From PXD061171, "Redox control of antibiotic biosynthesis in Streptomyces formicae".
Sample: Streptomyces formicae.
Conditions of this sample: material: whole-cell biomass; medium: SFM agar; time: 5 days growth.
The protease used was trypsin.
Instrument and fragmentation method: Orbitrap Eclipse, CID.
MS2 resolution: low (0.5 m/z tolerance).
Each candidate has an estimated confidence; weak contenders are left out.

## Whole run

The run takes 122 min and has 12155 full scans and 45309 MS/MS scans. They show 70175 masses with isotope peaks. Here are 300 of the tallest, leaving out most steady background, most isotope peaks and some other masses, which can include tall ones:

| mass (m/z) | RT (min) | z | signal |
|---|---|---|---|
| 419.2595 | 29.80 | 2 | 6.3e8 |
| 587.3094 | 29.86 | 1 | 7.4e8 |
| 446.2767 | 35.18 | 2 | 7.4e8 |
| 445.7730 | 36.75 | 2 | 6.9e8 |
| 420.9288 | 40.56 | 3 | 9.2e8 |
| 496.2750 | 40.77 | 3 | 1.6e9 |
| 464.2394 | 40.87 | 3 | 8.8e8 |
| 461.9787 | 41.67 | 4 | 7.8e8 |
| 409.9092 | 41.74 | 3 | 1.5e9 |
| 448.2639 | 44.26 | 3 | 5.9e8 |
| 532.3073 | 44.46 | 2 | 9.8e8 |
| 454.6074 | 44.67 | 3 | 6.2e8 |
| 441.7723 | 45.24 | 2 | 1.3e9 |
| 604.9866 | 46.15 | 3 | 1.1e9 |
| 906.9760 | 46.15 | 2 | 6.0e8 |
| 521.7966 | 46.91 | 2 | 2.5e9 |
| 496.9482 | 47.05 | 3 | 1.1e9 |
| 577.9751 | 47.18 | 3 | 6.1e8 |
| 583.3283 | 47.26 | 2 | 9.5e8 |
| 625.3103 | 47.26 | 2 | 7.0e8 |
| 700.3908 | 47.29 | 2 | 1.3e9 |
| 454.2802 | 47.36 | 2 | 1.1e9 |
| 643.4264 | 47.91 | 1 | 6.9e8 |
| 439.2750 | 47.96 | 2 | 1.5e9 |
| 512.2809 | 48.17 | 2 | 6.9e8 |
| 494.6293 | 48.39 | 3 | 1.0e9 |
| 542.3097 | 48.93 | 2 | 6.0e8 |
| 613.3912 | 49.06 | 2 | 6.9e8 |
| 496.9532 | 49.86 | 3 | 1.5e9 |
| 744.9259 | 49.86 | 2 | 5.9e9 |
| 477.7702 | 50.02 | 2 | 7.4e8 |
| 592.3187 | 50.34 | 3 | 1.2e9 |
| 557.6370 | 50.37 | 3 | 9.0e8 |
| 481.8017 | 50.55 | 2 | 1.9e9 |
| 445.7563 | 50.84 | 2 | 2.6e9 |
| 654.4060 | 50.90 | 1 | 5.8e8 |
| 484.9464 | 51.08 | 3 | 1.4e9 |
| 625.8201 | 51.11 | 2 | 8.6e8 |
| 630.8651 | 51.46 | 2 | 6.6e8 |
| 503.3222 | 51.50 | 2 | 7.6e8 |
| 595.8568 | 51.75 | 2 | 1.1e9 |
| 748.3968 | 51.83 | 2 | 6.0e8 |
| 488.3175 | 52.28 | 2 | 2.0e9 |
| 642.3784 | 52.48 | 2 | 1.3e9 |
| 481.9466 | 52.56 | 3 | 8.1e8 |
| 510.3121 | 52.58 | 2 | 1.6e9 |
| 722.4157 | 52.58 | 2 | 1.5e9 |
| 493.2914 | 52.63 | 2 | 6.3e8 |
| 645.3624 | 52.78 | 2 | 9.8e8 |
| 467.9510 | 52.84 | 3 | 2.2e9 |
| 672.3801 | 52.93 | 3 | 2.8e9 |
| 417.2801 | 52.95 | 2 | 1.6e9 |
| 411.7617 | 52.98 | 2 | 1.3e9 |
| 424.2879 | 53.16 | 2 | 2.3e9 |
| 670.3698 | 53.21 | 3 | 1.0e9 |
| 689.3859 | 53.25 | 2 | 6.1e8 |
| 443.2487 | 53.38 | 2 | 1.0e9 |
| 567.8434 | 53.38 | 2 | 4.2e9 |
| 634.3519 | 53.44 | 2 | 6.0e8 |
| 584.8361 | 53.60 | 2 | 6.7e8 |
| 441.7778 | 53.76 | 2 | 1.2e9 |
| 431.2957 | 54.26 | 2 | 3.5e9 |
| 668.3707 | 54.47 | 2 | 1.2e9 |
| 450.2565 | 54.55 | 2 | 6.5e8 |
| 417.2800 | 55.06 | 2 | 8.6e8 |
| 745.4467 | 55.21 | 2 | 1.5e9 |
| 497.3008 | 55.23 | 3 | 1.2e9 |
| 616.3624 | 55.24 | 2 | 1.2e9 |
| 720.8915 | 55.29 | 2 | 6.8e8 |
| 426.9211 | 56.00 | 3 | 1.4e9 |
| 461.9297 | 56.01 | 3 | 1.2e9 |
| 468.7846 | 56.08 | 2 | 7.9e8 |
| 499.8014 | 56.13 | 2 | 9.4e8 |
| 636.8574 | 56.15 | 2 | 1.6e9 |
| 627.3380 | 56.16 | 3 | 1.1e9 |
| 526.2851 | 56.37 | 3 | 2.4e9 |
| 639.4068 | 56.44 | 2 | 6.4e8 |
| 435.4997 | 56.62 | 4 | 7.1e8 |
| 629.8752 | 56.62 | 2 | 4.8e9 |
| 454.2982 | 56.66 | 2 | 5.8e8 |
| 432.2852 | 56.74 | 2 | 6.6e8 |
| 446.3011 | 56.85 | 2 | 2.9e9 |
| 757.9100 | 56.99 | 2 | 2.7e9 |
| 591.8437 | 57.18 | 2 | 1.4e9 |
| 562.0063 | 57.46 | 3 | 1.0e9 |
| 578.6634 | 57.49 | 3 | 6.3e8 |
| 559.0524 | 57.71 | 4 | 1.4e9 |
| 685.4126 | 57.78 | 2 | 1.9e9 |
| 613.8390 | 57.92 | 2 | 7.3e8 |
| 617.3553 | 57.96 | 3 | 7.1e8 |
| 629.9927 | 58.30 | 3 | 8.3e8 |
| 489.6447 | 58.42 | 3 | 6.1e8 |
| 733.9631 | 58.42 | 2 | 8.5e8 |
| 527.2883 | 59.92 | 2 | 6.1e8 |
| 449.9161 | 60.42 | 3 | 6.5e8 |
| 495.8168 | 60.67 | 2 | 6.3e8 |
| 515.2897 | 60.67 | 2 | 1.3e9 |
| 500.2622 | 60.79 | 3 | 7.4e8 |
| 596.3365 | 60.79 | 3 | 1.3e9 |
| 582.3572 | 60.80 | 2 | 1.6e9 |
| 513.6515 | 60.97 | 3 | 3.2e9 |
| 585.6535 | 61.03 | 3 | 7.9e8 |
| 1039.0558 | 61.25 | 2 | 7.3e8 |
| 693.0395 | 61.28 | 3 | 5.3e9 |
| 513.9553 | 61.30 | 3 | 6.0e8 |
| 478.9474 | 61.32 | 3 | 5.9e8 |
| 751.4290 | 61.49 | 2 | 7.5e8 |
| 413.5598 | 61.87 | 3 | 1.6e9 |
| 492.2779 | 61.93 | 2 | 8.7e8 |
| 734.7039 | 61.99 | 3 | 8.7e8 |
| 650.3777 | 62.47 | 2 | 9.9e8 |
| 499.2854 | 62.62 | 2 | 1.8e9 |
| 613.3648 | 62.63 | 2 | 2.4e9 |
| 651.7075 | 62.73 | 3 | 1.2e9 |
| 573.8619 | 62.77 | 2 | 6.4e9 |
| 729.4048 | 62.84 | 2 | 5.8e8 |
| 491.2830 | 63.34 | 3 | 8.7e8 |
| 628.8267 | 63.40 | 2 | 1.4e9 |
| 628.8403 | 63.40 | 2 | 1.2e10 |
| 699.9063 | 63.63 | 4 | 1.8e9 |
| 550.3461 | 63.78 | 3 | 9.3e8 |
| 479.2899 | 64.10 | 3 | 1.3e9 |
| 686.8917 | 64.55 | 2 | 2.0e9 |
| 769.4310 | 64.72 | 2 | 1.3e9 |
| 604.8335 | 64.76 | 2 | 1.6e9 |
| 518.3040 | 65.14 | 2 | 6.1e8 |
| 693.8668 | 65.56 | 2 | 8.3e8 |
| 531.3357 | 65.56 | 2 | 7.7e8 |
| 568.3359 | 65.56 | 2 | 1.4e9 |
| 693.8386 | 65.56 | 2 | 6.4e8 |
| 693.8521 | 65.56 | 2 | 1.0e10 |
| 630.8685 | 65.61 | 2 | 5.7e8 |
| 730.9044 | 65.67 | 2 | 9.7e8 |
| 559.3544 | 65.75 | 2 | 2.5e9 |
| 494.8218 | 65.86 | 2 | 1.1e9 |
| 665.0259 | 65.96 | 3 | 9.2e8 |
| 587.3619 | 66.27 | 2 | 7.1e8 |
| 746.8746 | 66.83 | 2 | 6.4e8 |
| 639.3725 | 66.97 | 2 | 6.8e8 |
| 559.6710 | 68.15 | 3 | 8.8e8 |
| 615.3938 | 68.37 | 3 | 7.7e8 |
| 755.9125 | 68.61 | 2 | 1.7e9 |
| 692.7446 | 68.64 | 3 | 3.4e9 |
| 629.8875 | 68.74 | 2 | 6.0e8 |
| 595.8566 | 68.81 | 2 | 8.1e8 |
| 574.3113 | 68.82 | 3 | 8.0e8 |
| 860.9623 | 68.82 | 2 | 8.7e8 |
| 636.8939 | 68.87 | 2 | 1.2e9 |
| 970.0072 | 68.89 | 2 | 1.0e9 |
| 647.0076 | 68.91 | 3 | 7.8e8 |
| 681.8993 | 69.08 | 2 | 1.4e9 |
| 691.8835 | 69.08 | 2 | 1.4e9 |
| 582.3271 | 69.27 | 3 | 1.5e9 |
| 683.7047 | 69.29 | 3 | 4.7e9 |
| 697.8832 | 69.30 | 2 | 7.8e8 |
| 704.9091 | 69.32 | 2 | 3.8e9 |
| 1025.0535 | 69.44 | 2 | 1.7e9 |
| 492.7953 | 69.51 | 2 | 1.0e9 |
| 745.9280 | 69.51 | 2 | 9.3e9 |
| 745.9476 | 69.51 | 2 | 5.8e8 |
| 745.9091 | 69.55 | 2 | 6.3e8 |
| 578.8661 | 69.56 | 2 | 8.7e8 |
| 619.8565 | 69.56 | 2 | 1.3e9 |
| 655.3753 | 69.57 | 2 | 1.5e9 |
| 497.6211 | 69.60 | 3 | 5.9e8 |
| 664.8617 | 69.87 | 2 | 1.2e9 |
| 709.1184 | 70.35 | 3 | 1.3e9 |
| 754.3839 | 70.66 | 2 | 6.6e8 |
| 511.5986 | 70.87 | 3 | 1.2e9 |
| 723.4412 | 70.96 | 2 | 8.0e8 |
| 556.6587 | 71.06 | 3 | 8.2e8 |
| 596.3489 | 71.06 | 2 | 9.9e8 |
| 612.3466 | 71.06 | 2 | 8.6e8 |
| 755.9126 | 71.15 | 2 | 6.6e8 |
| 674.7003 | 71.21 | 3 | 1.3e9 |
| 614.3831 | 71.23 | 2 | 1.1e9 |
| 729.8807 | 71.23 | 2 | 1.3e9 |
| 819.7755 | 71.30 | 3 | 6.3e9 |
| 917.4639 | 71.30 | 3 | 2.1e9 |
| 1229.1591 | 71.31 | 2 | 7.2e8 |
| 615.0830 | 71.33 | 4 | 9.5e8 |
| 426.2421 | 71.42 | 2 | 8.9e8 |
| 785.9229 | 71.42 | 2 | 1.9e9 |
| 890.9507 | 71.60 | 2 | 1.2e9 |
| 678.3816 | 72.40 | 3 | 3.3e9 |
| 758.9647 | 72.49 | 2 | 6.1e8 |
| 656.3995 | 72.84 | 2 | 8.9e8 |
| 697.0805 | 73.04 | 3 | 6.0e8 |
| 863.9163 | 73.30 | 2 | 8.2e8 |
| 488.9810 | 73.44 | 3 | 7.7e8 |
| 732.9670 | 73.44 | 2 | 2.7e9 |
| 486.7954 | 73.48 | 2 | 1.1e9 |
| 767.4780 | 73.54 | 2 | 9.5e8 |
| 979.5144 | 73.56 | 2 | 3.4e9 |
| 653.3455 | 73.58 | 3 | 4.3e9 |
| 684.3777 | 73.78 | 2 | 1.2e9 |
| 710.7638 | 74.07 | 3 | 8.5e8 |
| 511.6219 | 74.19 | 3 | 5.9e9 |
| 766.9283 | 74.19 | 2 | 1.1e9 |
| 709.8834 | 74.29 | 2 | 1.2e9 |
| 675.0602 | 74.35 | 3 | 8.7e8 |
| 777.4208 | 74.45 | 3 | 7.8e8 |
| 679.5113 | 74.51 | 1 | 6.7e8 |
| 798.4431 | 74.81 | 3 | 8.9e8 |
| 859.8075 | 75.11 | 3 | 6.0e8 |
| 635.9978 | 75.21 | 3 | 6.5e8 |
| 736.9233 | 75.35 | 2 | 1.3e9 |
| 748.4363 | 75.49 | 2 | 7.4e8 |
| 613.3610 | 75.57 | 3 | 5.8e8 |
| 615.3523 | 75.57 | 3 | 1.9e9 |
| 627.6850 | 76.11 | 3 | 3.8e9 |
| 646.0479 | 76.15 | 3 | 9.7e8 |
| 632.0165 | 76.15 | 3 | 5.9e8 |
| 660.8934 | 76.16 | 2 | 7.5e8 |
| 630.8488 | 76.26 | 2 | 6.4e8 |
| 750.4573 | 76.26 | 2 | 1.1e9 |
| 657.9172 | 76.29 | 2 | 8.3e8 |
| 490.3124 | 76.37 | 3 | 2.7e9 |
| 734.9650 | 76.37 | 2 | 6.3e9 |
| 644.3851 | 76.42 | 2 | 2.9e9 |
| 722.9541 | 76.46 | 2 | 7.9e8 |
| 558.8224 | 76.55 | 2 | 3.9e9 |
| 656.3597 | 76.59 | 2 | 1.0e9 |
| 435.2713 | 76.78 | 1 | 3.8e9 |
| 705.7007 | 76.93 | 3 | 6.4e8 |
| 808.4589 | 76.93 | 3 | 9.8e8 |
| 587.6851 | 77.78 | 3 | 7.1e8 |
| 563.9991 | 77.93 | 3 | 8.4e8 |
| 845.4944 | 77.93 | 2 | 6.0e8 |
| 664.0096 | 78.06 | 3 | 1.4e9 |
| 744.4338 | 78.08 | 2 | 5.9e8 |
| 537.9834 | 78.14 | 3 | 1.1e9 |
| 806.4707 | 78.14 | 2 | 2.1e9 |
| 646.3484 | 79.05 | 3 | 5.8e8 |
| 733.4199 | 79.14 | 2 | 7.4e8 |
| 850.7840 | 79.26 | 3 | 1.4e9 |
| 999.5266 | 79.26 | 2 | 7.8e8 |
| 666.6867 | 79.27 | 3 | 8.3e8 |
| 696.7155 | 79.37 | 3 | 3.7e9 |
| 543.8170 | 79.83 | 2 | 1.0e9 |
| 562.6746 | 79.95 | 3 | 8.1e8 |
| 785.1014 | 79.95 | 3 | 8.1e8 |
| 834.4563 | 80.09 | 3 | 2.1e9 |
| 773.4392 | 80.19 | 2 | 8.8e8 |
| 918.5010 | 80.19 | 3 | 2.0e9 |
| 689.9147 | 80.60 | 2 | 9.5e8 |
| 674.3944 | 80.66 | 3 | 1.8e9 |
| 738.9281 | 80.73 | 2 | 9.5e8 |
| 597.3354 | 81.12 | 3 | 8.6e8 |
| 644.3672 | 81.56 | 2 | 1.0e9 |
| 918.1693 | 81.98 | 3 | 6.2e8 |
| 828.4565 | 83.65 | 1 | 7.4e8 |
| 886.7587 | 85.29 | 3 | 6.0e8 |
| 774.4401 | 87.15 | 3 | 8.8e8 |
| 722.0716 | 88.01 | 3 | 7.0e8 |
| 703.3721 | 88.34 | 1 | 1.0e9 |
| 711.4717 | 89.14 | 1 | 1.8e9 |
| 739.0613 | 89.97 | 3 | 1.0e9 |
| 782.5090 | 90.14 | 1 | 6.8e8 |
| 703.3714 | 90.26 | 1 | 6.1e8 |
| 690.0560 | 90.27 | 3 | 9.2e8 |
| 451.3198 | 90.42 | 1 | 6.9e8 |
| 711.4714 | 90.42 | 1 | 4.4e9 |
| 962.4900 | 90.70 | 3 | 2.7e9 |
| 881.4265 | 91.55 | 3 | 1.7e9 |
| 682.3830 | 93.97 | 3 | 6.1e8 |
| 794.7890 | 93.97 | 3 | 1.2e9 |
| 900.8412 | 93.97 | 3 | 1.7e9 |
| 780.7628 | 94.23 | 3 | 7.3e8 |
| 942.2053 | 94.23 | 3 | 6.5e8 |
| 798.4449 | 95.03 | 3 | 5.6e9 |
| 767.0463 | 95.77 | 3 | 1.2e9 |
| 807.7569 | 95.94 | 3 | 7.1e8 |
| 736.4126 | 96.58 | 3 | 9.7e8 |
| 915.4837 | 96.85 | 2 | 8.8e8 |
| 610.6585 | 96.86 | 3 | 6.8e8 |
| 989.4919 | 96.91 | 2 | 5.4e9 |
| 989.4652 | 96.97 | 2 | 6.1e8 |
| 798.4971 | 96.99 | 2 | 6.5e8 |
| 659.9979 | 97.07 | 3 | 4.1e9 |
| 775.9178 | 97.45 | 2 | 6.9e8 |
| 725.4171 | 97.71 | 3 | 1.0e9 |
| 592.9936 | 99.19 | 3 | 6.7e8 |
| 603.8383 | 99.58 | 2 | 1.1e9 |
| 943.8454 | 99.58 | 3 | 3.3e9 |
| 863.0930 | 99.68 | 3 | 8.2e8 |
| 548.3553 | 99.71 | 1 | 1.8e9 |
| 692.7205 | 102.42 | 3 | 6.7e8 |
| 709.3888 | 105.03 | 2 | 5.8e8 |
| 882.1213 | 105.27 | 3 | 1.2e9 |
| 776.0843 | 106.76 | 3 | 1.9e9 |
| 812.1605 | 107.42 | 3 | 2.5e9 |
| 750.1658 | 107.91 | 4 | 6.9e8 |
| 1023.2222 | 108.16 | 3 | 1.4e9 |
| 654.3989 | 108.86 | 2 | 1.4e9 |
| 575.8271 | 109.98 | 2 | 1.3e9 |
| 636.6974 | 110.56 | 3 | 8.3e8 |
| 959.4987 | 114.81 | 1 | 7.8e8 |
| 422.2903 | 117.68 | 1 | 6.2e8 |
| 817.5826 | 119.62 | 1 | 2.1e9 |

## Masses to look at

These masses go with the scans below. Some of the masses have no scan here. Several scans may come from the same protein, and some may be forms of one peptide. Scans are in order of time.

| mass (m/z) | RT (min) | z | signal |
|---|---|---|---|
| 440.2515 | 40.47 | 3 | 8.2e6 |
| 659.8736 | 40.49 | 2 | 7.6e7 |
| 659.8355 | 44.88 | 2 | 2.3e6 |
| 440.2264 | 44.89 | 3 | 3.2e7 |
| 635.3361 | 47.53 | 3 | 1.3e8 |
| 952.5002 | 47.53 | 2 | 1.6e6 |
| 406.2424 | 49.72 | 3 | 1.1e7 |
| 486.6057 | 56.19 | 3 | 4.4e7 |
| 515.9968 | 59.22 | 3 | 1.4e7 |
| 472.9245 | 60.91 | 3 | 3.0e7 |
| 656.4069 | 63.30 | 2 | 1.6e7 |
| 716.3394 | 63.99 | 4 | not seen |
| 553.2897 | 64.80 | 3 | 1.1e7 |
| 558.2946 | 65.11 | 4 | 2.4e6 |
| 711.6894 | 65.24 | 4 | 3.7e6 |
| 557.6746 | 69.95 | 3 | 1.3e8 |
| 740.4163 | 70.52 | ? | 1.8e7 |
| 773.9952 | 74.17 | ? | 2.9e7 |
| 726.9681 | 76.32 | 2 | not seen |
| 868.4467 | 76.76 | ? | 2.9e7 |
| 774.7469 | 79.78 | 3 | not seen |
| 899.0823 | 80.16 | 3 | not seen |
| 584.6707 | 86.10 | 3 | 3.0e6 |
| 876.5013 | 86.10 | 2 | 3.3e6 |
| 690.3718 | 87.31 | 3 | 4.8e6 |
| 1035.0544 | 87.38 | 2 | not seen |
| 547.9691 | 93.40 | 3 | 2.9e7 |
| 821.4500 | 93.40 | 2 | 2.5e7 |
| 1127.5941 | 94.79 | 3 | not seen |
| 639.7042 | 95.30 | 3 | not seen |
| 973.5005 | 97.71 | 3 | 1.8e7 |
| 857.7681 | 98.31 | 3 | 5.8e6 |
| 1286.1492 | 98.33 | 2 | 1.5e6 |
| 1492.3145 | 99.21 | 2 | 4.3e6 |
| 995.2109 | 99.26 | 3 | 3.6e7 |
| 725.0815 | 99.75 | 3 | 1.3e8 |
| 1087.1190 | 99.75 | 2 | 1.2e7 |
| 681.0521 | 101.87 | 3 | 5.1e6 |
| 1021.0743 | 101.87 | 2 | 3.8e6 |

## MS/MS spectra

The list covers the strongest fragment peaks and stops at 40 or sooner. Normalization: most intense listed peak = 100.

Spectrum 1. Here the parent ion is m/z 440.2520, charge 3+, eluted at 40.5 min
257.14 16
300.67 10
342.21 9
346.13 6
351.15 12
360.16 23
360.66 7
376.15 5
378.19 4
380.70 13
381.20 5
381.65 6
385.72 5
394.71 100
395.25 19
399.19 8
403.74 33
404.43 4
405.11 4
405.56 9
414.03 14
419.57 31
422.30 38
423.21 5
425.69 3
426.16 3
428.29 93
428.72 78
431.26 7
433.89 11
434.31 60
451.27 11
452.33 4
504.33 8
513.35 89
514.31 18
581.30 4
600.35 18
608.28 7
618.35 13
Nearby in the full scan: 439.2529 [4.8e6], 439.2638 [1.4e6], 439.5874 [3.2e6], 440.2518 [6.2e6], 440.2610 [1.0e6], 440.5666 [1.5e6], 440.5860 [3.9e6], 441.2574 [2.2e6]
Possible sequences: {"(+304.21)-AAGNTSPQLR": "secure, 99%"}
Protein: Phospholipid-binding protein (KY5_1697, A0A291Q5F3)
Peak labels: 257.14 [y4^2]; 300.67 [y5^2]; 351.15 [y6^2 or b5-H2O^2]; 360.16 [b5^2]; 376.15 [b1]; 394.71 [b6-H2O^2]; 399.19 [y3-NH3 or y7-H2O^2]; 403.74 [b6^2]; 434.31 [prec-H2O^3]; 504.33 [b3]; 513.35 [y4]; 514.31 [y4 M+1]; 600.35 [y5 or b4-H2O]; 618.35 [b4]

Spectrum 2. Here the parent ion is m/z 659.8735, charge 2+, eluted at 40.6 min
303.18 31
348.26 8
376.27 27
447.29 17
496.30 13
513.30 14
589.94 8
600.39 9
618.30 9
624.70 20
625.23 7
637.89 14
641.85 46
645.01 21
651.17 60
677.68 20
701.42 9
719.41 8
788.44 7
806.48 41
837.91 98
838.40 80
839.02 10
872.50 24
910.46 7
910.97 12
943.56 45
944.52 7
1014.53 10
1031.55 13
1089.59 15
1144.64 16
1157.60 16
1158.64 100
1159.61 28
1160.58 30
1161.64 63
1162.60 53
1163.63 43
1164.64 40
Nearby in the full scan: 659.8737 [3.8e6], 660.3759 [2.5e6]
The same neutral mass as scan 1, in a different charge state and at about the same time. Recurring here: that scan's b1, b4 and y4.
Possible sequences: {"(+304.21)-AAGNTSPQLR": "secure, 99%"}
Protein: Phospholipid-binding protein (KY5_1697, A0A291Q5F3)
Peak labels: 348.26 [a1]; 376.27 [b1]; 447.29 [b2]; 496.30 [y4-NH3]; 513.30 [y4]; 600.39 [y5 or b4-H2O]; 618.30 [b4]; 651.17 [prec-H2O^2]; 701.42 [y6]; 719.41 [b5]; 788.44 [b6-H2O]; 806.48 [b6]; 872.50 [y8]; 943.56 [y9]; 944.52 [y9 M+1]; 1014.53 [b8-NH3]; 1031.55 [b8]; 1144.64 [b9]

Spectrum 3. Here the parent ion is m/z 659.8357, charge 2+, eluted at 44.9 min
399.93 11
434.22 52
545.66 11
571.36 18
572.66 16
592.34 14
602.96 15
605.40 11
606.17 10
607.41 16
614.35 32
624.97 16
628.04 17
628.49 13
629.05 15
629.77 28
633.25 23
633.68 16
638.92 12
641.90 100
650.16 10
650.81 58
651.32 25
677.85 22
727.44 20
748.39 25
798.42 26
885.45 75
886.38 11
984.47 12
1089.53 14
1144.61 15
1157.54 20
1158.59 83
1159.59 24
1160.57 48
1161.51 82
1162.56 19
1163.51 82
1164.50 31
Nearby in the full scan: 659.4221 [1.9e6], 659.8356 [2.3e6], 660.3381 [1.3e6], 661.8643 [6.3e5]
Possible sequences: {"(+304.21)-EHGVAWC(+57.02)R": "secure, 99%"}
Protein: Pyruvate dehydrogenase (Acetyl-transferring) E1 component subunit alpha (pdhA, A0ABY3WCA3)
Peak labels: 399.93 [b5^2]; 434.22 [b1]; 571.36 [b2]; 592.34 [y4]; 628.49 [b3]; 650.81 [prec-H2O^2]; 727.44 [b4]; 748.39 [y6]; 798.42 [b5]; 885.45 [y7]; 886.38 [y7 M+1]; 984.47 [b6]; 1144.61 [b7]

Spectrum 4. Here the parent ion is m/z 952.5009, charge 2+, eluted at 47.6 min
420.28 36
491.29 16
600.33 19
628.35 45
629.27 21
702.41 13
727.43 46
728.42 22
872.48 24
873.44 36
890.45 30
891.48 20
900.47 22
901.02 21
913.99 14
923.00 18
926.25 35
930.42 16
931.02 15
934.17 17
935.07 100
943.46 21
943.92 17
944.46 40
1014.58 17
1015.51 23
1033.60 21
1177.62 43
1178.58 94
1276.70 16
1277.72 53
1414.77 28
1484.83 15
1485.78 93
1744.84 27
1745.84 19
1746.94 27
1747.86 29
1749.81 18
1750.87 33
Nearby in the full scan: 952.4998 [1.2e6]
Possible sequences: {"(+304.21)-DAHVYAAGNTSPQLR": "secure, 99%"}
Protein: Phospholipid-binding protein (KY5_1697, A0A291Q5F3)
Peak labels: 420.28 [b1]; 491.29 [b2]; 600.33 [y5 or a3]; 628.35 [b3]; 629.27 [b3 M+1]; 727.43 [b4]; 728.42 [b4 M+1]; 872.48 [y8 or b5-H2O]; 890.45 [b5]; 891.48 [b5 M+1]; 944.46 [prec-NH3^2]; 1014.58 [y10]; 1177.62 [y11]; 1276.70 [y12]; 1484.83 [y14]

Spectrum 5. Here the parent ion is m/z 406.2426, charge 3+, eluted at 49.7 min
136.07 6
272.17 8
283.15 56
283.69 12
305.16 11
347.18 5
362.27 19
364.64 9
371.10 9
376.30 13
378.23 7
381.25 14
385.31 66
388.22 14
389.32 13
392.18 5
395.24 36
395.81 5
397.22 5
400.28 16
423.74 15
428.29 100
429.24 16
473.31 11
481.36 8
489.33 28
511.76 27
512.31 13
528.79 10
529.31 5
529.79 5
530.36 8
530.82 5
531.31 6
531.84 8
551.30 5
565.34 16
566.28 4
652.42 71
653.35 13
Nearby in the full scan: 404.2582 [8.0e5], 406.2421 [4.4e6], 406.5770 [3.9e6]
Possible sequences: {"(+304.21)-LAYHGVPR": "secure, 99%"}
Protein: Alkylated DNA repair protein AlkB (KY5_0826c, A0A291Q300)
Peak labels: 136.07 [Y immonium]; 272.17 [y2]; 283.15 [y5^2]; 364.64 [y6^2]; 395.24 [b4^2]; 423.74 [b5^2]; 428.29 [y4]; 429.24 [y4 M+1]; 473.31 [b6^2]; 489.33 [b2]; 565.34 [y5]; 566.28 [y5 M+1]; 652.42 [b3]; 653.35 [b3 M+1]

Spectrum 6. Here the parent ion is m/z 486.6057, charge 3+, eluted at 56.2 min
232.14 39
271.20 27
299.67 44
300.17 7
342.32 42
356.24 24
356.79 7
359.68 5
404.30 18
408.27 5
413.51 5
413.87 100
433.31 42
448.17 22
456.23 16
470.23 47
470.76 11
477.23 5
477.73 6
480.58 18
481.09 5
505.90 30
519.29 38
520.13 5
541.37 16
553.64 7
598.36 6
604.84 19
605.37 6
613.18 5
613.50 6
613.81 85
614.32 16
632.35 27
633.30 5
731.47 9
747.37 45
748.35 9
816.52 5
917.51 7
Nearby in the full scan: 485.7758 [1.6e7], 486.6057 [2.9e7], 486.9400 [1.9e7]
Possible sequences: {"(+304.21)-VHGIDLATDGR": "secure, 99%"}
Protein: Histidine phosphatase family protein (KY5_4587, A0A291QDS7)
Peak labels: 232.14 [y2]; 271.20 [b2^2]; 299.67 [b3^2]; 356.24 [b4^2]; 404.30 [b1]; 413.87 [b5^2]; 448.17 [y4]; 470.23 [b6^2]; 480.58 [prec-H2O^3]; 505.90 [b7^2]; 519.29 [y5]; 520.13 [y5 M+1]; 541.37 [b2]; 598.36 [b3]; 604.84 [b9-H2O^2]; 613.81 [b9^2]; 632.35 [y6]; 633.30 [y6 M+1]; 747.37 [y7]; 748.35 [y7 M+1]; 917.51 [y9]

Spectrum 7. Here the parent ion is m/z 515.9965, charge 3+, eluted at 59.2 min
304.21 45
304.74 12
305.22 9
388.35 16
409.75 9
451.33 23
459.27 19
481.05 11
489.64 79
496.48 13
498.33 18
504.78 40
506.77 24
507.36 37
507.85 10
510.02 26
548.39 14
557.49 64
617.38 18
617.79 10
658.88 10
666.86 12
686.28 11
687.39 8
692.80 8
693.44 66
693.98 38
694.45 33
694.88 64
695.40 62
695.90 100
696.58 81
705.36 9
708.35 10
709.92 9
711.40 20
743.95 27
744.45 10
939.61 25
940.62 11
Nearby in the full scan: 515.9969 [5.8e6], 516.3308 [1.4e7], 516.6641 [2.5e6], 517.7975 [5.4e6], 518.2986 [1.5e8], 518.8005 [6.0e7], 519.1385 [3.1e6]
Possible sequences: none found

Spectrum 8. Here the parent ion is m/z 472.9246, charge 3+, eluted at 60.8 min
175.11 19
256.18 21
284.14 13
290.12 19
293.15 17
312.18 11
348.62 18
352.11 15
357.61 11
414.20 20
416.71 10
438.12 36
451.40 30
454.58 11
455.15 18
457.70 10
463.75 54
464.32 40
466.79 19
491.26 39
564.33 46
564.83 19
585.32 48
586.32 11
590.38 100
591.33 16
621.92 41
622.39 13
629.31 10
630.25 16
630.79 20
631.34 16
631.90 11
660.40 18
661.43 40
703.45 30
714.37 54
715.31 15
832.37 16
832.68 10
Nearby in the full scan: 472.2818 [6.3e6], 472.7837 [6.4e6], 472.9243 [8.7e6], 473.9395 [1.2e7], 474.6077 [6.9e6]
Possible sequences: {"(+304.21)-ADVLELC(+57.02)HR": "secure, 99%"}
Protein: ATPase (KY5_1286, A0A291Q4A4)
Peak labels: 175.11 [y1]; 293.15 [y4^2]; 312.18 [y2]; 352.11 [b4^2]; 357.61 [y5^2]; 414.20 [y6^2]; 416.71 [b5^2]; 463.75 [y7^2]; 491.26 [b2]; 585.32 [y4]; 586.32 [y4 M+1]; 590.38 [b3]; 591.33 [b3 M+1]; 621.92 [b8^2]; 703.45 [b4]; 714.37 [y5]; 715.31 [y5 M+1]; 832.37 [b5]

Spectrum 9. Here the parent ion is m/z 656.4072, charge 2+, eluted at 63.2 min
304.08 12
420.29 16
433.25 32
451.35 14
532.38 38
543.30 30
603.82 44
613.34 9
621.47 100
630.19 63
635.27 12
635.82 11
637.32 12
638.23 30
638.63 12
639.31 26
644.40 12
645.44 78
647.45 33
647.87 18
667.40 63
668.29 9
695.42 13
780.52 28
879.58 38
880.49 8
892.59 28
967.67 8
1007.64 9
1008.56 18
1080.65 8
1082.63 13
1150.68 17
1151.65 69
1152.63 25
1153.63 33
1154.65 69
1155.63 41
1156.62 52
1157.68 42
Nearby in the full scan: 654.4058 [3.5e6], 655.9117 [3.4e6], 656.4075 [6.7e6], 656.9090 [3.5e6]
Possible sequences: {"(+304.21)-QVLPPGALGR": "secure, 99%"}
Protein: Nicotinate-nucleotide--dimethylbenzimidazole phosphoribosyltransferase (cobT, A0A291Q6R8)
Peak labels: 433.25 [b1]; 532.38 [b2]; 645.44 [b3]; 647.45 [prec-H2O^2]; 667.40 [y7]; 668.29 [y7 M+1]; 780.52 [y8]; 879.58 [y9]; 880.49 [y9 M+1]; 967.67 [b7]; 1080.65 [b8]

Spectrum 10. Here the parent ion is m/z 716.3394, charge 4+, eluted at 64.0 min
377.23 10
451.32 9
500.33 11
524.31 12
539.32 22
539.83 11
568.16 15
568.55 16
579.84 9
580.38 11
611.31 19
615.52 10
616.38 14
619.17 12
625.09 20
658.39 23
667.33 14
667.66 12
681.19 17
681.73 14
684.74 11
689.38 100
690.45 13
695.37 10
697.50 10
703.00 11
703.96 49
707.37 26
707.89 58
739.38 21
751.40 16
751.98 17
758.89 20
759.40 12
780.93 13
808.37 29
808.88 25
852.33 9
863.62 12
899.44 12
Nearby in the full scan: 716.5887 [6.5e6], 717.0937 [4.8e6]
Possible sequences: {"(+304.21)-DIHPEYVETQVSC(+57.02)TC(+57.02)GASFTTR": "probable, 90%"}
Protein: Large ribosomal subunit protein bL31 (rpmE, A0A291QGC2)
Peak labels: 377.23 [y3]; 524.31 [y4]; 579.84 [b7^2]; 611.31 [y5]; 739.38 [y7]; 758.89 [b10^2]; 808.37 [b11^2]; 899.44 [y8]

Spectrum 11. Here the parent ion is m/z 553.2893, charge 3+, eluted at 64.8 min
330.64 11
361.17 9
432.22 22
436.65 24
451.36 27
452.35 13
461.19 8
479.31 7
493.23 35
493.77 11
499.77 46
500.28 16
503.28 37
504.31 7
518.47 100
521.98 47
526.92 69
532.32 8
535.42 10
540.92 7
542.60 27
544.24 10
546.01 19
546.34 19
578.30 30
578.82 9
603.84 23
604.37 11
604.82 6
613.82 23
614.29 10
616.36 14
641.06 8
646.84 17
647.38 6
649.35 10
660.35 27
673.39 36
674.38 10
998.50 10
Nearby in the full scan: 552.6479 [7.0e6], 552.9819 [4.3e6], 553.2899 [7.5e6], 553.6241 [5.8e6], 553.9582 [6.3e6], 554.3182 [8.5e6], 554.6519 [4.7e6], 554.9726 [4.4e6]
Possible sequences: {"HTHGVGAPDLGLAAWR": "secure, 99%"}
Protein: L-lysine N6-monooxygenase MbtG (KY5_1976c, A0A291Q6C8)
Peak labels: 330.64 [b7^2]; 361.17 [y2]; 432.22 [y3]; 436.65 [b9^2]; 451.36 [y8^2]; 493.23 [b10^2]; 499.77 [y9^2]; 503.28 [y4]; 521.98 [b11^2]; 532.32 [b5]; 535.42 [y10^2]; 578.30 [b12^2]; 604.37 [y12-H2O^2]; 614.29 [b13^2]; 616.36 [y5]; 649.35 [b14^2]; 660.35 [b7]; 673.39 [y6]; 674.38 [y6 M+1]; 998.50 [y9]

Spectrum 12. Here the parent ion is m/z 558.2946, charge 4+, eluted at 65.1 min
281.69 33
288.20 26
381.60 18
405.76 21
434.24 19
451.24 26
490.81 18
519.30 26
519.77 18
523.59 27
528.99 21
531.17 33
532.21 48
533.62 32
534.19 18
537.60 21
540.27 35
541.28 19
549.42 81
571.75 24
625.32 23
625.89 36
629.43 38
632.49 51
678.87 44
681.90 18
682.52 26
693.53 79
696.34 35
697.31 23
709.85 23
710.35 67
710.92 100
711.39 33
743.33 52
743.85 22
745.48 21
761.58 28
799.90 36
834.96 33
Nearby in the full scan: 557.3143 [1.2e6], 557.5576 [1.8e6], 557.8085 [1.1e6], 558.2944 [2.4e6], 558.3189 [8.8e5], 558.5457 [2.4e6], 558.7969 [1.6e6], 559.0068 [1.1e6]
Possible sequences: {"(+304.21)-TLLLEVDHEQADAC(+57.02)RR": "secure, 99%"}
Protein: DNA 3'-5' helicase (KY5_3639c, A0A291QB03)
Peak labels: 281.69 [y4^2]; 381.60 [y9^3]; 519.30 [b2]; 533.62 [y13^3]; 571.75 [y9^2]; 629.43 [y10^2]; 632.49 [b3]; 678.87 [y11^2]; 743.33 [y12^2]; 745.48 [b4]; 799.90 [y13^2]; 834.96 [b12^2]

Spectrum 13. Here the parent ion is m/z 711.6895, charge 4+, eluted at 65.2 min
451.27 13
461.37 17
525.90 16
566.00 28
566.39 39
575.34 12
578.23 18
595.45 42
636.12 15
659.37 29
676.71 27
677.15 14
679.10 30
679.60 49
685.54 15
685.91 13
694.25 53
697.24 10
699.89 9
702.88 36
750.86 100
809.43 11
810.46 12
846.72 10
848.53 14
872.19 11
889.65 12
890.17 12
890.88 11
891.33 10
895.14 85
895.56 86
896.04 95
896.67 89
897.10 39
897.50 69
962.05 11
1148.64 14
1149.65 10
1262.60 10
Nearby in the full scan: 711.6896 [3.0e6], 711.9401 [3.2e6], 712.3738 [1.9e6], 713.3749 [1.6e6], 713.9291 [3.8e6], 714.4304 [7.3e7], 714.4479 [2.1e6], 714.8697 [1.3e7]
Possible sequences: {"(+304.21)-K(+304.21)AIEVNK(+304.21)PLEVDGSK(+304.21)": "secure, 98%"}
Protein: Ccs1/ResB-related putative cytochrome C-type biogenesis protein (KY5_4591, A0A291QD43)
Peak labels: 451.27 [y1]; 461.37 [b3^2]; 525.90 [b4^2]; 595.45 [y3]; 679.60 [y13^3]; 750.86 [b12^3]; 809.43 [y5]; 962.05 [y12^2]; 1148.64 [y8]

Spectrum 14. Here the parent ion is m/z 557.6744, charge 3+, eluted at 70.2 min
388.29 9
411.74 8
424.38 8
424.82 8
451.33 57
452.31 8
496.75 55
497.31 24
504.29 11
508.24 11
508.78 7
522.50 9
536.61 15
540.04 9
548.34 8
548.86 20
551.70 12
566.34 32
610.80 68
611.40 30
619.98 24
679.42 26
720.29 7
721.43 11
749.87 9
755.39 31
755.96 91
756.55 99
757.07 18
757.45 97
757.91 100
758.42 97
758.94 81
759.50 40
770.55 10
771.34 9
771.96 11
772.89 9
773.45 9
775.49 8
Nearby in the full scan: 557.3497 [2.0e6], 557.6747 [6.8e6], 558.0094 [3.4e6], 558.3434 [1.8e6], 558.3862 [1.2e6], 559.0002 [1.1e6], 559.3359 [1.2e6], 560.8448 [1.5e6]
Possible sequences: {"(+304.21)-RLAFAEIDK(+304.21)": "secure, 99%"}
Protein: Ribosome maturation factor RimP (rimP, A0A291QH75)
Peak labels: 451.33 [y1]; 452.31 [y1 M+1]; 496.75 [b6^2]; 548.34 [y2-H2O]; 551.70 [prec-H2O^3]; 566.34 [y2]; 610.80 [b8^2]; 679.42 [y3]

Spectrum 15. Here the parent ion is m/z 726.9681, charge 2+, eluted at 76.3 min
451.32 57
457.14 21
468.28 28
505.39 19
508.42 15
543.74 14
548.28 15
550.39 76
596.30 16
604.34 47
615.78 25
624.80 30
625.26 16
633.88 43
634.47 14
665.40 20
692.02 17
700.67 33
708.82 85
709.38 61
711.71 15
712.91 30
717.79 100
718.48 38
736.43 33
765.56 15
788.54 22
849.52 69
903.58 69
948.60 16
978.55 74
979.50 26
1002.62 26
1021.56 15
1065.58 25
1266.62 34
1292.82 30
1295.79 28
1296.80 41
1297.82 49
Possible sequences: {"(+304.21)-SLVLADVK(+304.21)": "secure, 99%"}
Protein: Monooxygenase, FAD-binding (KY5_2785c, A0A291Q8K5)
Peak labels: 451.32 [y1]; 505.39 [b2]; 550.39 [y2]; 604.34 [b3]; 665.40 [y3]; 717.79 [prec-H2O^2]; 736.43 [y4]; 788.54 [b5]; 849.52 [y5]; 903.58 [b6]; 948.60 [y6]; 1002.62 [b7]

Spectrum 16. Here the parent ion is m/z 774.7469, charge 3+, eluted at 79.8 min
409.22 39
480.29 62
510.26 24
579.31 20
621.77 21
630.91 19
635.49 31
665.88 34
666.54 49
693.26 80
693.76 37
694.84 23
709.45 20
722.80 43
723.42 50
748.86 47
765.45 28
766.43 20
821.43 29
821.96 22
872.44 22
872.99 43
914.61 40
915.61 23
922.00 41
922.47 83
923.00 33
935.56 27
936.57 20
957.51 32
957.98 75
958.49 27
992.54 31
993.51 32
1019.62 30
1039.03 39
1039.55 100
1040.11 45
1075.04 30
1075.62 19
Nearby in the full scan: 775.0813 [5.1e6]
Possible sequences: {"(+304.21)-GPSGVLVTDEAGGLDAVAYAR": "probable, 90%"}
Protein: Polyketide chain length factor (KY5_6668c, A0A291QJK1)
Peak labels: 409.22 [y3]; 480.29 [y4]; 579.31 [y5]; 665.88 [b11^2]; 722.80 [b13^2]; 765.45 [y7]; 872.44 [b16^2]; 914.61 [b7]; 915.61 [b7 M+1]; 922.47 [b17^2]; 935.56 [y9]; 936.57 [y9 M+1]; 957.98 [b18^2]; 992.54 [y10]; 1039.03 [b19^2]; 1075.04 [b20^2]

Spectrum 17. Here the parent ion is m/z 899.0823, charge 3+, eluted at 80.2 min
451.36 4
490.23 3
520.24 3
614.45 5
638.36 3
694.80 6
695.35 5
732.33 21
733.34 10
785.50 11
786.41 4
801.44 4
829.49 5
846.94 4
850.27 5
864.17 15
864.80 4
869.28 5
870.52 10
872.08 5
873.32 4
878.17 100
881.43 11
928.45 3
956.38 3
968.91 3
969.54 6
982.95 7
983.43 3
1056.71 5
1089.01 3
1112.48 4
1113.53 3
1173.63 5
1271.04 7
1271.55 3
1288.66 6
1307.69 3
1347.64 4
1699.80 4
Possible sequences: {"(+304.21)-IYGM(+15.99)PYFDYLDQHPDTDRE": "probable, 90%"}
Protein: O-methyltransferase (KY5_6675, A0A291QJR9)
Peak labels: 520.24 [y4]; 638.36 [b3]; 694.80 [y11^2]; 732.33 [y6]; 733.34 [y6 M+1]; 785.50 [b4]; 786.41 [b4 M+1]; 869.28 [y7]; 1112.48 [y9]; 1113.53 [y9 M+1]; 1307.69 [b8]

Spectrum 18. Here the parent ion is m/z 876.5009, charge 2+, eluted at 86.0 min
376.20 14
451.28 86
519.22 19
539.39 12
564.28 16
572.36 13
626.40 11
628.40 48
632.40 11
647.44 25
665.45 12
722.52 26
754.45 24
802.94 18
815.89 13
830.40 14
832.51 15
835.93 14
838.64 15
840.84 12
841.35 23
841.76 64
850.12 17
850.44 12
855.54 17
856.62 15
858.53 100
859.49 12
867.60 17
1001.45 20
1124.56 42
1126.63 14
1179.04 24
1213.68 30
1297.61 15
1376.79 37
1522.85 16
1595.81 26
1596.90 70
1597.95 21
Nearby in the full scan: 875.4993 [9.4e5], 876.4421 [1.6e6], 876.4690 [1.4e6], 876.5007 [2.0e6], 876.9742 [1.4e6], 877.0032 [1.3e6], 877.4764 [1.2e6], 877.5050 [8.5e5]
Possible sequences: {"(+304.21)-AYSGAAALDVALAVR": "probable, 90%"}
Protein: Polyketide chain length factor (KY5_6668c, A0A291QJK1)
Peak labels: 376.20 [b1]; 539.39 [b2]; 626.40 [b3]; 628.40 [y6]; 665.45 [b4-H2O]; 754.45 [b5]; 867.60 [prec-H2O^2]; 1124.56 [b9]; 1126.63 [y12]; 1213.68 [y13]; 1376.79 [y14]

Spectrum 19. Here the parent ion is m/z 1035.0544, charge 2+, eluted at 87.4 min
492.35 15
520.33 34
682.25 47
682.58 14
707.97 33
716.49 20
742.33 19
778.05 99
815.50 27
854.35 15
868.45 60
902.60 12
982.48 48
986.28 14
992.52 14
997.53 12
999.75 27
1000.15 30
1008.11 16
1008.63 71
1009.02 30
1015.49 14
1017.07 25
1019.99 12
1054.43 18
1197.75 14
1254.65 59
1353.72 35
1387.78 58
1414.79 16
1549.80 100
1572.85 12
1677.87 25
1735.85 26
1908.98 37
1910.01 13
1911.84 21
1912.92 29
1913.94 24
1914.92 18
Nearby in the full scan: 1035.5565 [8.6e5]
Possible sequences: {"(+304.21)-SGAPVVSLSLGDTC(+57.02)VFR": "secure, 99%"}
Protein: Alkylated DNA repair protein AlkB (KY5_0826c, A0A291Q300)
Peak labels: 492.35 [a3]; 520.33 [b3]; 682.25 [y5]; 716.49 [b5]; 815.50 [b6]; 854.35 [y7]; 902.60 [b7]; 997.53 [b8-H2O]; 1015.49 [b8]; 1054.43 [y9]; 1197.75 [b10-H2O]; 1254.65 [y11]; 1353.72 [y12]; 1387.78 [b12]; 1549.80 [y14]; 1677.87 [y16]

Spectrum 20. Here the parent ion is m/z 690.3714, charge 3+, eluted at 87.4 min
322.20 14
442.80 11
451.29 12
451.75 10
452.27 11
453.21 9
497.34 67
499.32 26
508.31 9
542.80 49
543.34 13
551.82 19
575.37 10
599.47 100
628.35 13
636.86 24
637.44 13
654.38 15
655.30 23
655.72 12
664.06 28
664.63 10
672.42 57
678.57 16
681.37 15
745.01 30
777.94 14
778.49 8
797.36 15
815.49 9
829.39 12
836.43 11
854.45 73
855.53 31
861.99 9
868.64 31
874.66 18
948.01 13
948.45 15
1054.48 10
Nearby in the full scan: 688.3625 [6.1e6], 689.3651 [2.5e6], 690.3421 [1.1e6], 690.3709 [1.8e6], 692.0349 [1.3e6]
The same neutral mass as scan 19, in a different charge state and at about the same time. Recurring here: scan 19's b6, y7 and y9.
Possible sequences: {"(+304.21)-SGAPVVSLSLGDTC(+57.02)VFR": "probable, 90%"}
Protein: Alkylated DNA repair protein AlkB (KY5_0826c, A0A291Q300)
Peak labels: 322.20 [y2]; 499.32 [b8-H2O^2]; 508.31 [b8^2]; 542.80 [b9-H2O^2]; 551.82 [b9^2]; 599.47 [b10-H2O^2 or b4-H2O]; 636.86 [b11^2]; 745.01 [b13^2]; 797.36 [y6]; 815.49 [b6]; 836.43 [y7-H2O]; 854.45 [y7]; 855.53 [y7 M+1]; 874.66 [b15^2]; 948.45 [b16^2]; 1054.48 [y9]

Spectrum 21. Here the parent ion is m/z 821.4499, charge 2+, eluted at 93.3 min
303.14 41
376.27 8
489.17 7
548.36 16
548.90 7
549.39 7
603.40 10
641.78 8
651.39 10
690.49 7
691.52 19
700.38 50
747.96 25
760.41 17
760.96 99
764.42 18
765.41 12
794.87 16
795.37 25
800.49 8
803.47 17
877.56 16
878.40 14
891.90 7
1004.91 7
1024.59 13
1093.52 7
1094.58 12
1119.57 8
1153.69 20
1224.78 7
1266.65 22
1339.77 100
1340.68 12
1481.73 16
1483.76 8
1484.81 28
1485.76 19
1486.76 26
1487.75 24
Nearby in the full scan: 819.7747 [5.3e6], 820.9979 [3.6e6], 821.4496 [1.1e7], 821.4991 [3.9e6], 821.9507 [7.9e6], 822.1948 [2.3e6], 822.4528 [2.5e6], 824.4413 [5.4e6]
Possible sequences: {"(+304.21)-AFQILFEADQR": "secure, 99%"}
Protein: Transcription antitermination protein NusB (nusB, A0A291Q3I6)
Peak labels: 303.14 [y2]; 376.27 [b1]; 489.17 [y4]; 651.39 [b3]; 764.42 [b4]; 877.56 [b5]; 878.40 [y7]; 1024.59 [b6]; 1119.57 [y9]; 1153.69 [b7]; 1224.78 [b8]; 1266.65 [y10]; 1339.77 [b9]; 1340.68 [b9 M+1]

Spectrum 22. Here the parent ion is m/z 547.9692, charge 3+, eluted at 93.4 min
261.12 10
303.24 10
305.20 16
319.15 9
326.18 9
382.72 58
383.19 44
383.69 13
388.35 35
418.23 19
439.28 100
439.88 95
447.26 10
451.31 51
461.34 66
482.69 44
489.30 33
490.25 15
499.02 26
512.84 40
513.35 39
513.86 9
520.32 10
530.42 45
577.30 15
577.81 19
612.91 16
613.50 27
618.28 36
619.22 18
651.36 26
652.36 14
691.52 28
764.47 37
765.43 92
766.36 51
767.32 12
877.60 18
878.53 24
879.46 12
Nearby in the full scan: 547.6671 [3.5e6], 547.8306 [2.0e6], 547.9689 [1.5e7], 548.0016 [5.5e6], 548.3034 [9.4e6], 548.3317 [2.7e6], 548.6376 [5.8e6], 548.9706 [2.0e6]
Same neutral mass as scan 21, in a different charge state and at about the same time. Shared peaks include that scan's b3, b4, b5, y2, y4 and y7.
Possible sequences: {"(+304.21)-AFQILFEADQR": "secure, 99%"}
Protein: Transcription antitermination protein NusB (nusB, A0A291Q3I6)
Peak labels: 303.24 [y2]; 383.19 [y6^2]; 418.23 [y3]; 439.28 [b5^2]; 439.88 [y7^2]; 489.30 [y4]; 512.84 [b6^2]; 577.30 [b7^2]; 612.91 [b8^2]; 618.28 [y5]; 619.22 [y5 M+1]; 651.36 [b3]; 652.36 [b3 M+1]; 764.47 [b4]; 765.43 [y6]; 766.36 [y6 M+1]; 877.60 [b5]; 878.53 [y7]; 879.46 [y7 M+1]

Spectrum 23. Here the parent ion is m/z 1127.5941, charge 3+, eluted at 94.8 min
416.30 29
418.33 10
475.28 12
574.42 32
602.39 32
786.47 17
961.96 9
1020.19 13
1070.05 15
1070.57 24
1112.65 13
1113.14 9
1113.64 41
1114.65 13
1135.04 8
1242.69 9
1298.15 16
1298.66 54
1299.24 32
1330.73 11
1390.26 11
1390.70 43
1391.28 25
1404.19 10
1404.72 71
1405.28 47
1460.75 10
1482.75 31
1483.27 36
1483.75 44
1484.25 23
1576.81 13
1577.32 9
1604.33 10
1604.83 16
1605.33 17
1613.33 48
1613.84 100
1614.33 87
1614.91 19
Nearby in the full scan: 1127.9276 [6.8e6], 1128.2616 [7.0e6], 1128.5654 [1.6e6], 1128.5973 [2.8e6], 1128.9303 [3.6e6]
Possible sequences: {"(+304.21)-LGVPDVLDETPRPVEEFAPGLGADADALGR": "probable, 90%"}
Protein: O-methyltransferase (KY5_6675, A0A291QJR9)
Peak labels: 416.30 [y4]; 418.33 [b1]; 475.28 [b2]; 574.42 [b3]; 602.39 [y6]; 786.47 [b5]; 961.96 [b15^2 or y19-H2O^2]; 1070.05 [y21^2]; 1112.65 [y12]; 1113.64 [b8]; 1114.65 [b8 M+1]; 1135.04 [b18^2 or y22^2]; 1242.69 [b9]; 1298.15 [y25^2]; 1330.73 [y14]; 1390.70 [b24^2]; 1404.19 [y27^2]; 1483.75 [b26^2]; 1604.33 [b29^2]

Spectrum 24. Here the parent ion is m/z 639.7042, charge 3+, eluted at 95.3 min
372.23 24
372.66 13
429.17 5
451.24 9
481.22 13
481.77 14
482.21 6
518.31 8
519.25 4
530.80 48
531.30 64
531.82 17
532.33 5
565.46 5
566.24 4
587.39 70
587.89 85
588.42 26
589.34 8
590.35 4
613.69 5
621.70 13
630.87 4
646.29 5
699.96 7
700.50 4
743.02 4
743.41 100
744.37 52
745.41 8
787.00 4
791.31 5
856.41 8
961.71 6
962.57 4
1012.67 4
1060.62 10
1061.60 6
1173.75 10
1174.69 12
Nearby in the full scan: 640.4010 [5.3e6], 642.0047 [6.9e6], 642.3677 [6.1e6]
Possible sequences: no confident match

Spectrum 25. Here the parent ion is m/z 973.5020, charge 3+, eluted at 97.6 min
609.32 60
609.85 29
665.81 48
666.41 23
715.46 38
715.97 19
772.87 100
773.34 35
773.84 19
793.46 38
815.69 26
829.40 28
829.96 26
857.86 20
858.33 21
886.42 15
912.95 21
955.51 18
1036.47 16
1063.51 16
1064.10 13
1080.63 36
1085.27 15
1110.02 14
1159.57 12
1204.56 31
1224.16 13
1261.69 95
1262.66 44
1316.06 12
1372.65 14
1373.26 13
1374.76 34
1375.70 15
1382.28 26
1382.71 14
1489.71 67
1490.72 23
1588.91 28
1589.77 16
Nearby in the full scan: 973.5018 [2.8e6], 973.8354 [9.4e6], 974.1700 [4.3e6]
Possible sequences: {"(+304.21)-MELDGTEHLVDLGGGDGAFVELALR": "secure, 99%"}
Protein: O-methyltransferase (KY5_6675, A0A291QJR9)
Peak labels: 609.32 [b8^2]; 665.81 [b9^2]; 715.46 [b10^2]; 772.87 [b11^2]; 793.46 [b4]; 829.40 [b12^2]; 858.33 [b13^2]; 886.42 [b14^2]; 1036.47 [b18^2]; 1063.51 [y21^2 or b7-NH3]; 1080.63 [b7]; 1110.02 [b19^2]; 1159.57 [b20^2]; 1204.56 [y12]; 1224.16 [b21^2]; 1261.69 [y13]; 1262.66 [y13 M+1]; 1316.06 [b23^2]; 1372.65 [b24^2]; 1374.76 [y14]; 1375.70 [y14 M+1]; 1489.71 [y15]; 1490.72 [y15 M+1]; 1588.91 [y16]; 1589.77 [y16 M+1]

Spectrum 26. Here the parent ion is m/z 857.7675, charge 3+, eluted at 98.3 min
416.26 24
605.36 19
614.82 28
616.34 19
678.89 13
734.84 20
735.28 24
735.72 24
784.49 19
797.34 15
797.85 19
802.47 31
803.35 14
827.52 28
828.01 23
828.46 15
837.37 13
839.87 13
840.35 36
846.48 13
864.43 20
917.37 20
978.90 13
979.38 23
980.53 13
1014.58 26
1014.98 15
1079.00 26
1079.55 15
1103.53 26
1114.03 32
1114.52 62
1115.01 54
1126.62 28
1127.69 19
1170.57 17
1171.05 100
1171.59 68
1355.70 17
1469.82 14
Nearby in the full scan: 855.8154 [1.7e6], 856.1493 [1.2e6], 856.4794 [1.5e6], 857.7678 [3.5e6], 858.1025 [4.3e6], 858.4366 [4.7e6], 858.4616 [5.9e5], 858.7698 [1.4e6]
Possible sequences: {"(+304.21)-ALFEVDFTQLDADGEAEALGR": "probable, 90%"}
Protein: L-lysine N6-monooxygenase MbtG (KY5_1976c, A0A291Q6C8)
Peak labels: 416.26 [y4]; 616.34 [y6]; 735.28 [b10^2]; 797.34 [y15^2]; 802.47 [y8]; 803.35 [y8 M+1]; 828.01 [b12^2]; 846.48 [b5-H2O]; 864.43 [b5]; 917.37 [y9]; 978.90 [b15^2]; 1079.00 [b17^2]; 1103.53 [y11]; 1114.52 [b18^2]; 1126.62 [b7]; 1127.69 [b7 M+1]; 1171.05 [b19^2]; 1355.70 [b9]

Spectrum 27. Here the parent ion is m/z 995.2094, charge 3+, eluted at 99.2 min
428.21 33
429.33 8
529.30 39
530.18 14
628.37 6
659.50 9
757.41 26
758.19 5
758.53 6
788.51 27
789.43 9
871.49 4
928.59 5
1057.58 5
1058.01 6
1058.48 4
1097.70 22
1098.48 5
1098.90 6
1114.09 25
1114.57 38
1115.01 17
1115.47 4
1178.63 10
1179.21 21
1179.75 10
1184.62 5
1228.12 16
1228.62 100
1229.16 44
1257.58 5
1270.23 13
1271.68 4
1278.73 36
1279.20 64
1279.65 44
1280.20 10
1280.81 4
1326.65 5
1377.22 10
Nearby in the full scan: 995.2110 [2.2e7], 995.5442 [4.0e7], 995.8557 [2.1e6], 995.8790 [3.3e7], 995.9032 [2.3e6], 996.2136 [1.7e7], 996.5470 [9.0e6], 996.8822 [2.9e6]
Possible sequences: {"(+304.21)-QLLEPLVSSQDLDLEEIEVTPVGR": "probable, 90%"}
Protein: Ribosome maturation factor RimP (rimP, A0A291QH75)
Peak labels: 428.21 [y4]; 429.33 [y4 M+1]; 529.30 [y5]; 530.18 [y5 M+1]; 628.37 [y6]; 659.50 [b3]; 757.41 [y7]; 788.51 [b4]; 789.43 [b4 M+1]; 928.59 [b14^2]; 1058.01 [b16^2]; 1097.70 [b7]; 1114.57 [b17^2]; 1178.63 [b18^2]; 1184.62 [b8]; 1228.62 [b19^2]; 1271.68 [b9]; 1278.73 [b20^2]; 1377.22 [b22^2]

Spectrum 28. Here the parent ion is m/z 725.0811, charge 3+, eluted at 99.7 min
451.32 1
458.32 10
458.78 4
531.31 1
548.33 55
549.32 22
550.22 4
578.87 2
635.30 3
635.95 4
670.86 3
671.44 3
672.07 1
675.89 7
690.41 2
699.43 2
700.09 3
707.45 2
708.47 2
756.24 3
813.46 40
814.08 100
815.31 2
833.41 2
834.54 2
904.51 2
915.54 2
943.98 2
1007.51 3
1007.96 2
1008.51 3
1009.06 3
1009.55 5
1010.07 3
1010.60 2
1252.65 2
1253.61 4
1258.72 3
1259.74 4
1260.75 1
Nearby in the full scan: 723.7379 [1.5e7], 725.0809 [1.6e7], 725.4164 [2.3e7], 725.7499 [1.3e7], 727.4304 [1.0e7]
Possible sequences: {"(+304.21)-ERPIDQLLAGLDPYIR": "secure, 99%"}
Protein: L-lysine N6-monooxygenase MbtG (KY5_1976c, A0A291Q6C8)
Peak labels: 458.32 [b5^2]; 548.33 [y4]; 549.32 [y4 M+1]; 635.30 [b8^2]; 670.86 [b9^2]; 756.24 [b11^2]; 813.46 [b12^2]; 904.51 [y8]; 1252.65 [b8-NH3]; 1258.72 [y11]

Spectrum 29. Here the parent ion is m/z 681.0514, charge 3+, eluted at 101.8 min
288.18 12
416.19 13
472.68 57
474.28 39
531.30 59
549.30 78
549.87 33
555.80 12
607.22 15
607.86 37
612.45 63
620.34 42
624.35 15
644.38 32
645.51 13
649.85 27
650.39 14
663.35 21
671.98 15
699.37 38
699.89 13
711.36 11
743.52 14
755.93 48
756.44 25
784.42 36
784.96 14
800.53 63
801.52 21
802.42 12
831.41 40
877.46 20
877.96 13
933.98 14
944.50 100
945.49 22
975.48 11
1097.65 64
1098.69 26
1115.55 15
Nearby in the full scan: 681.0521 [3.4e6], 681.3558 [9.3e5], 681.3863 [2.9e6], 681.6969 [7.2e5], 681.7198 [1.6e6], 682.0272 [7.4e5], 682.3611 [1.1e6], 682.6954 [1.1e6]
Possible sequences: {"(+304.21)-EDAPNLPSLGVIGWLR": "secure, 99%"}
Protein: Ccs1/ResB-related putative cytochrome C-type biogenesis protein (KY5_4591, A0A291QD43)
Peak labels: 288.18 [y2]; 416.19 [b5^2]; 474.28 [y3]; 531.30 [y4]; 549.30 [b2 or y10^2]; 555.80 [b8-H2O^2]; 612.45 [b9-H2O^2]; 620.34 [b3]; 644.38 [y5]; 645.51 [y5 M+1]; 649.85 [b10^2]; 663.35 [y12^2]; 699.37 [b11^2 or b4-H2O]; 711.36 [y13^2]; 743.52 [y6]; 755.93 [b12^2]; 784.42 [b13^2]; 800.53 [y7]; 801.52 [y7 M+1]; 831.41 [b5]; 877.46 [b14^2]; 933.98 [b15^2]; 944.50 [b6]; 945.49 [b6 M+1]; 1097.65 [y10]; 1098.69 [y10 M+1]

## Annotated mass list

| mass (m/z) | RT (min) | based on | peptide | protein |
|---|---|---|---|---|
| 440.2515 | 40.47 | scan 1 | (+304.21)-AAGNTSPQLR | Phospholipid-binding protein (A0A291Q5F3) |
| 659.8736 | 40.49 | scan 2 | (+304.21)-AAGNTSPQLR | Phospholipid-binding protein (A0A291Q5F3) |
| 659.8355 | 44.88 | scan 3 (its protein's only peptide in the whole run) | (+304.21)-EHGVAWC(+57.02)R | pdhA (rests on one peptide) |
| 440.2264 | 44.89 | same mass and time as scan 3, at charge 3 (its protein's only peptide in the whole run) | (+304.21)-EHGVAWC(+57.02)R | pdhA (rests on one peptide) |
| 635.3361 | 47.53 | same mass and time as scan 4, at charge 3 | (+304.21)-DAHVYAAGNTSPQLR | Phospholipid-binding protein (A0A291Q5F3) |
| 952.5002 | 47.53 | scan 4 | (+304.21)-DAHVYAAGNTSPQLR | Phospholipid-binding protein (A0A291Q5F3) |
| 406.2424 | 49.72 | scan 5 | (+304.21)-LAYHGVPR | Alkylated DNA repair protein AlkB (A0A291Q300) |
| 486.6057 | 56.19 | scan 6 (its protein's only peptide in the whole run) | (+304.21)-VHGIDLATDGR | Histidine phosphatase family protein (A0A291QDS7) (rests on one peptide) |
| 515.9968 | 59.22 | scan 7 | unassigned | - |
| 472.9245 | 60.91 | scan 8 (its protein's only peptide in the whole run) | (+304.21)-ADVLELC(+57.02)HR | ATPase (A0A291Q4A4) (rests on one peptide) |
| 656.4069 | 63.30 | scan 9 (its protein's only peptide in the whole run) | (+304.21)-QVLPPGALGR | cobT (rests on one peptide) |
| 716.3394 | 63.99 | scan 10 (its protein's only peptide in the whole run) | (+304.21)-DIHPEYVETQVSC(+57.02)TC(+57.02)GASFTTR | rpmE (rests on one peptide) |
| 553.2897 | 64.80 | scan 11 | HTHGVGAPDLGLAAWR | L-lysine N6-monooxygenase MbtG (A0A291Q6C8) |
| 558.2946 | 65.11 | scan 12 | (+304.21)-TLLLEVDHEQADAC(+57.02)RR | DNA 3'-5' helicase (A0A291QB03) |
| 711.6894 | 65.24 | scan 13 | (+304.21)-K(+304.21)AIEVNK(+304.21)PLEVDGSK(+304.21) | Ccs1/ResB-related putative cytochrome C-type biogenesis protein (A0A291QD43) |
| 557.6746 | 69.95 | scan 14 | (+304.21)-RLAFAEIDK(+304.21) | rimP |
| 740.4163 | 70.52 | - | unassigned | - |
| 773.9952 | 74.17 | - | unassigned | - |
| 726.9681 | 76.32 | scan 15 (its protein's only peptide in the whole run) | (+304.21)-SLVLADVK(+304.21) | Monooxygenase, FAD-binding (A0A291Q8K5) (rests on one peptide) |
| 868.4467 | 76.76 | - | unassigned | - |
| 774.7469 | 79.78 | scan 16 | (+304.21)-GPSGVLVTDEAGGLDAVAYAR | Polyketide chain length factor (A0A291QJK1) |
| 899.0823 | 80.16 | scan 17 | (+304.21)-IYGM(+15.99)PYFDYLDQHPDTDRE | O-methyltransferase (A0A291QJR9) |
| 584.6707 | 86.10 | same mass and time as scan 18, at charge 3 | (+304.21)-AYSGAAALDVALAVR | Polyketide chain length factor (A0A291QJK1) |
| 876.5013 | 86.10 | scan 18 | (+304.21)-AYSGAAALDVALAVR | Polyketide chain length factor (A0A291QJK1) |
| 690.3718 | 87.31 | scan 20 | (+304.21)-SGAPVVSLSLGDTC(+57.02)VFR | Alkylated DNA repair protein AlkB (A0A291Q300) |
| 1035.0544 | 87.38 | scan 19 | (+304.21)-SGAPVVSLSLGDTC(+57.02)VFR | Alkylated DNA repair protein AlkB (A0A291Q300) |
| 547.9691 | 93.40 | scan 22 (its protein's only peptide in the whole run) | (+304.21)-AFQILFEADQR | nusB (rests on one peptide) |
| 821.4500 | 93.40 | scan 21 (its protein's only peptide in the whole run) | (+304.21)-AFQILFEADQR | nusB (rests on one peptide) |
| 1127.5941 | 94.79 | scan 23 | (+304.21)-LGVPDVLDETPRPVEEFAPGLGADADALGR | O-methyltransferase (A0A291QJR9) |
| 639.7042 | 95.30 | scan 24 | unassigned | - |
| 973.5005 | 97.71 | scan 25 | (+304.21)-MELDGTEHLVDLGGGDGAFVELALR | O-methyltransferase (A0A291QJR9) |
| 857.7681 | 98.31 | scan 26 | (+304.21)-ALFEVDFTQLDADGEAEALGR | L-lysine N6-monooxygenase MbtG (A0A291Q6C8) |
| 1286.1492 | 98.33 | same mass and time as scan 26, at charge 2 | (+304.21)-ALFEVDFTQLDADGEAEALGR | L-lysine N6-monooxygenase MbtG (A0A291Q6C8) |
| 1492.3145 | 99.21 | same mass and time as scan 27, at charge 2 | (+304.21)-QLLEPLVSSQDLDLEEIEVTPVGR | rimP |
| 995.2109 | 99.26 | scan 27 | (+304.21)-QLLEPLVSSQDLDLEEIEVTPVGR | rimP |
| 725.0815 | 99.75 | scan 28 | (+304.21)-ERPIDQLLAGLDPYIR | L-lysine N6-monooxygenase MbtG (A0A291Q6C8) |
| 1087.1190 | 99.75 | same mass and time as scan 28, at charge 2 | (+304.21)-ERPIDQLLAGLDPYIR | L-lysine N6-monooxygenase MbtG (A0A291Q6C8) |
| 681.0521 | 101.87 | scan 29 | (+304.21)-EDAPNLPSLGVIGWLR | Ccs1/ResB-related putative cytochrome C-type biogenesis protein (A0A291QD43) |
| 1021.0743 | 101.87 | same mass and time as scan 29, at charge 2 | (+304.21)-EDAPNLPSLGVIGWLR | Ccs1/ResB-related putative cytochrome C-type biogenesis protein (A0A291QD43) |

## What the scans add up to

- Scans 1, 2 and 4: 2 peptides of Phospholipid-binding protein (KY5_1697, A0A291Q5F3). These scans cover residues 35-49 of its 179 residues.
- Scans 5, 19 and 20: 2 peptides of Alkylated DNA repair protein AlkB (KY5_0826c, A0A291Q300). These scans cover residues 146-162 and 192-199 of its 241 residues.
- Scans 11, 26 and 28: 3 peptides of L-lysine N6-monooxygenase MbtG (KY5_1976c, A0A291Q6C8). These scans cover residues 144-164, 364-379 and 412-427 of its 479 residues.
- Scans 13 and 29: 2 peptides of Ccs1/ResB-related putative cytochrome C-type biogenesis protein (KY5_4591, A0A291QD43). These scans cover residues 29-44 and 306-320 of its 584 residues.
- Scans 14 and 27: 2 peptides of Ribosome maturation factor RimP (rimP, A0A291QH75). These scans cover residues 11-34 and 140-148 of its 165 residues.
- Scans 16 and 18: 2 peptides of Polyketide chain length factor (KY5_6668c, A0A291QJK1). These scans cover residues 154-174 and 337-351 of its 415 residues.
- Scans 17, 23 and 25: 3 peptides of O-methyltransferase (KY5_6675, A0A291QJR9). These scans cover residues 29-58, 126-144 and 164-188 of its 341 residues.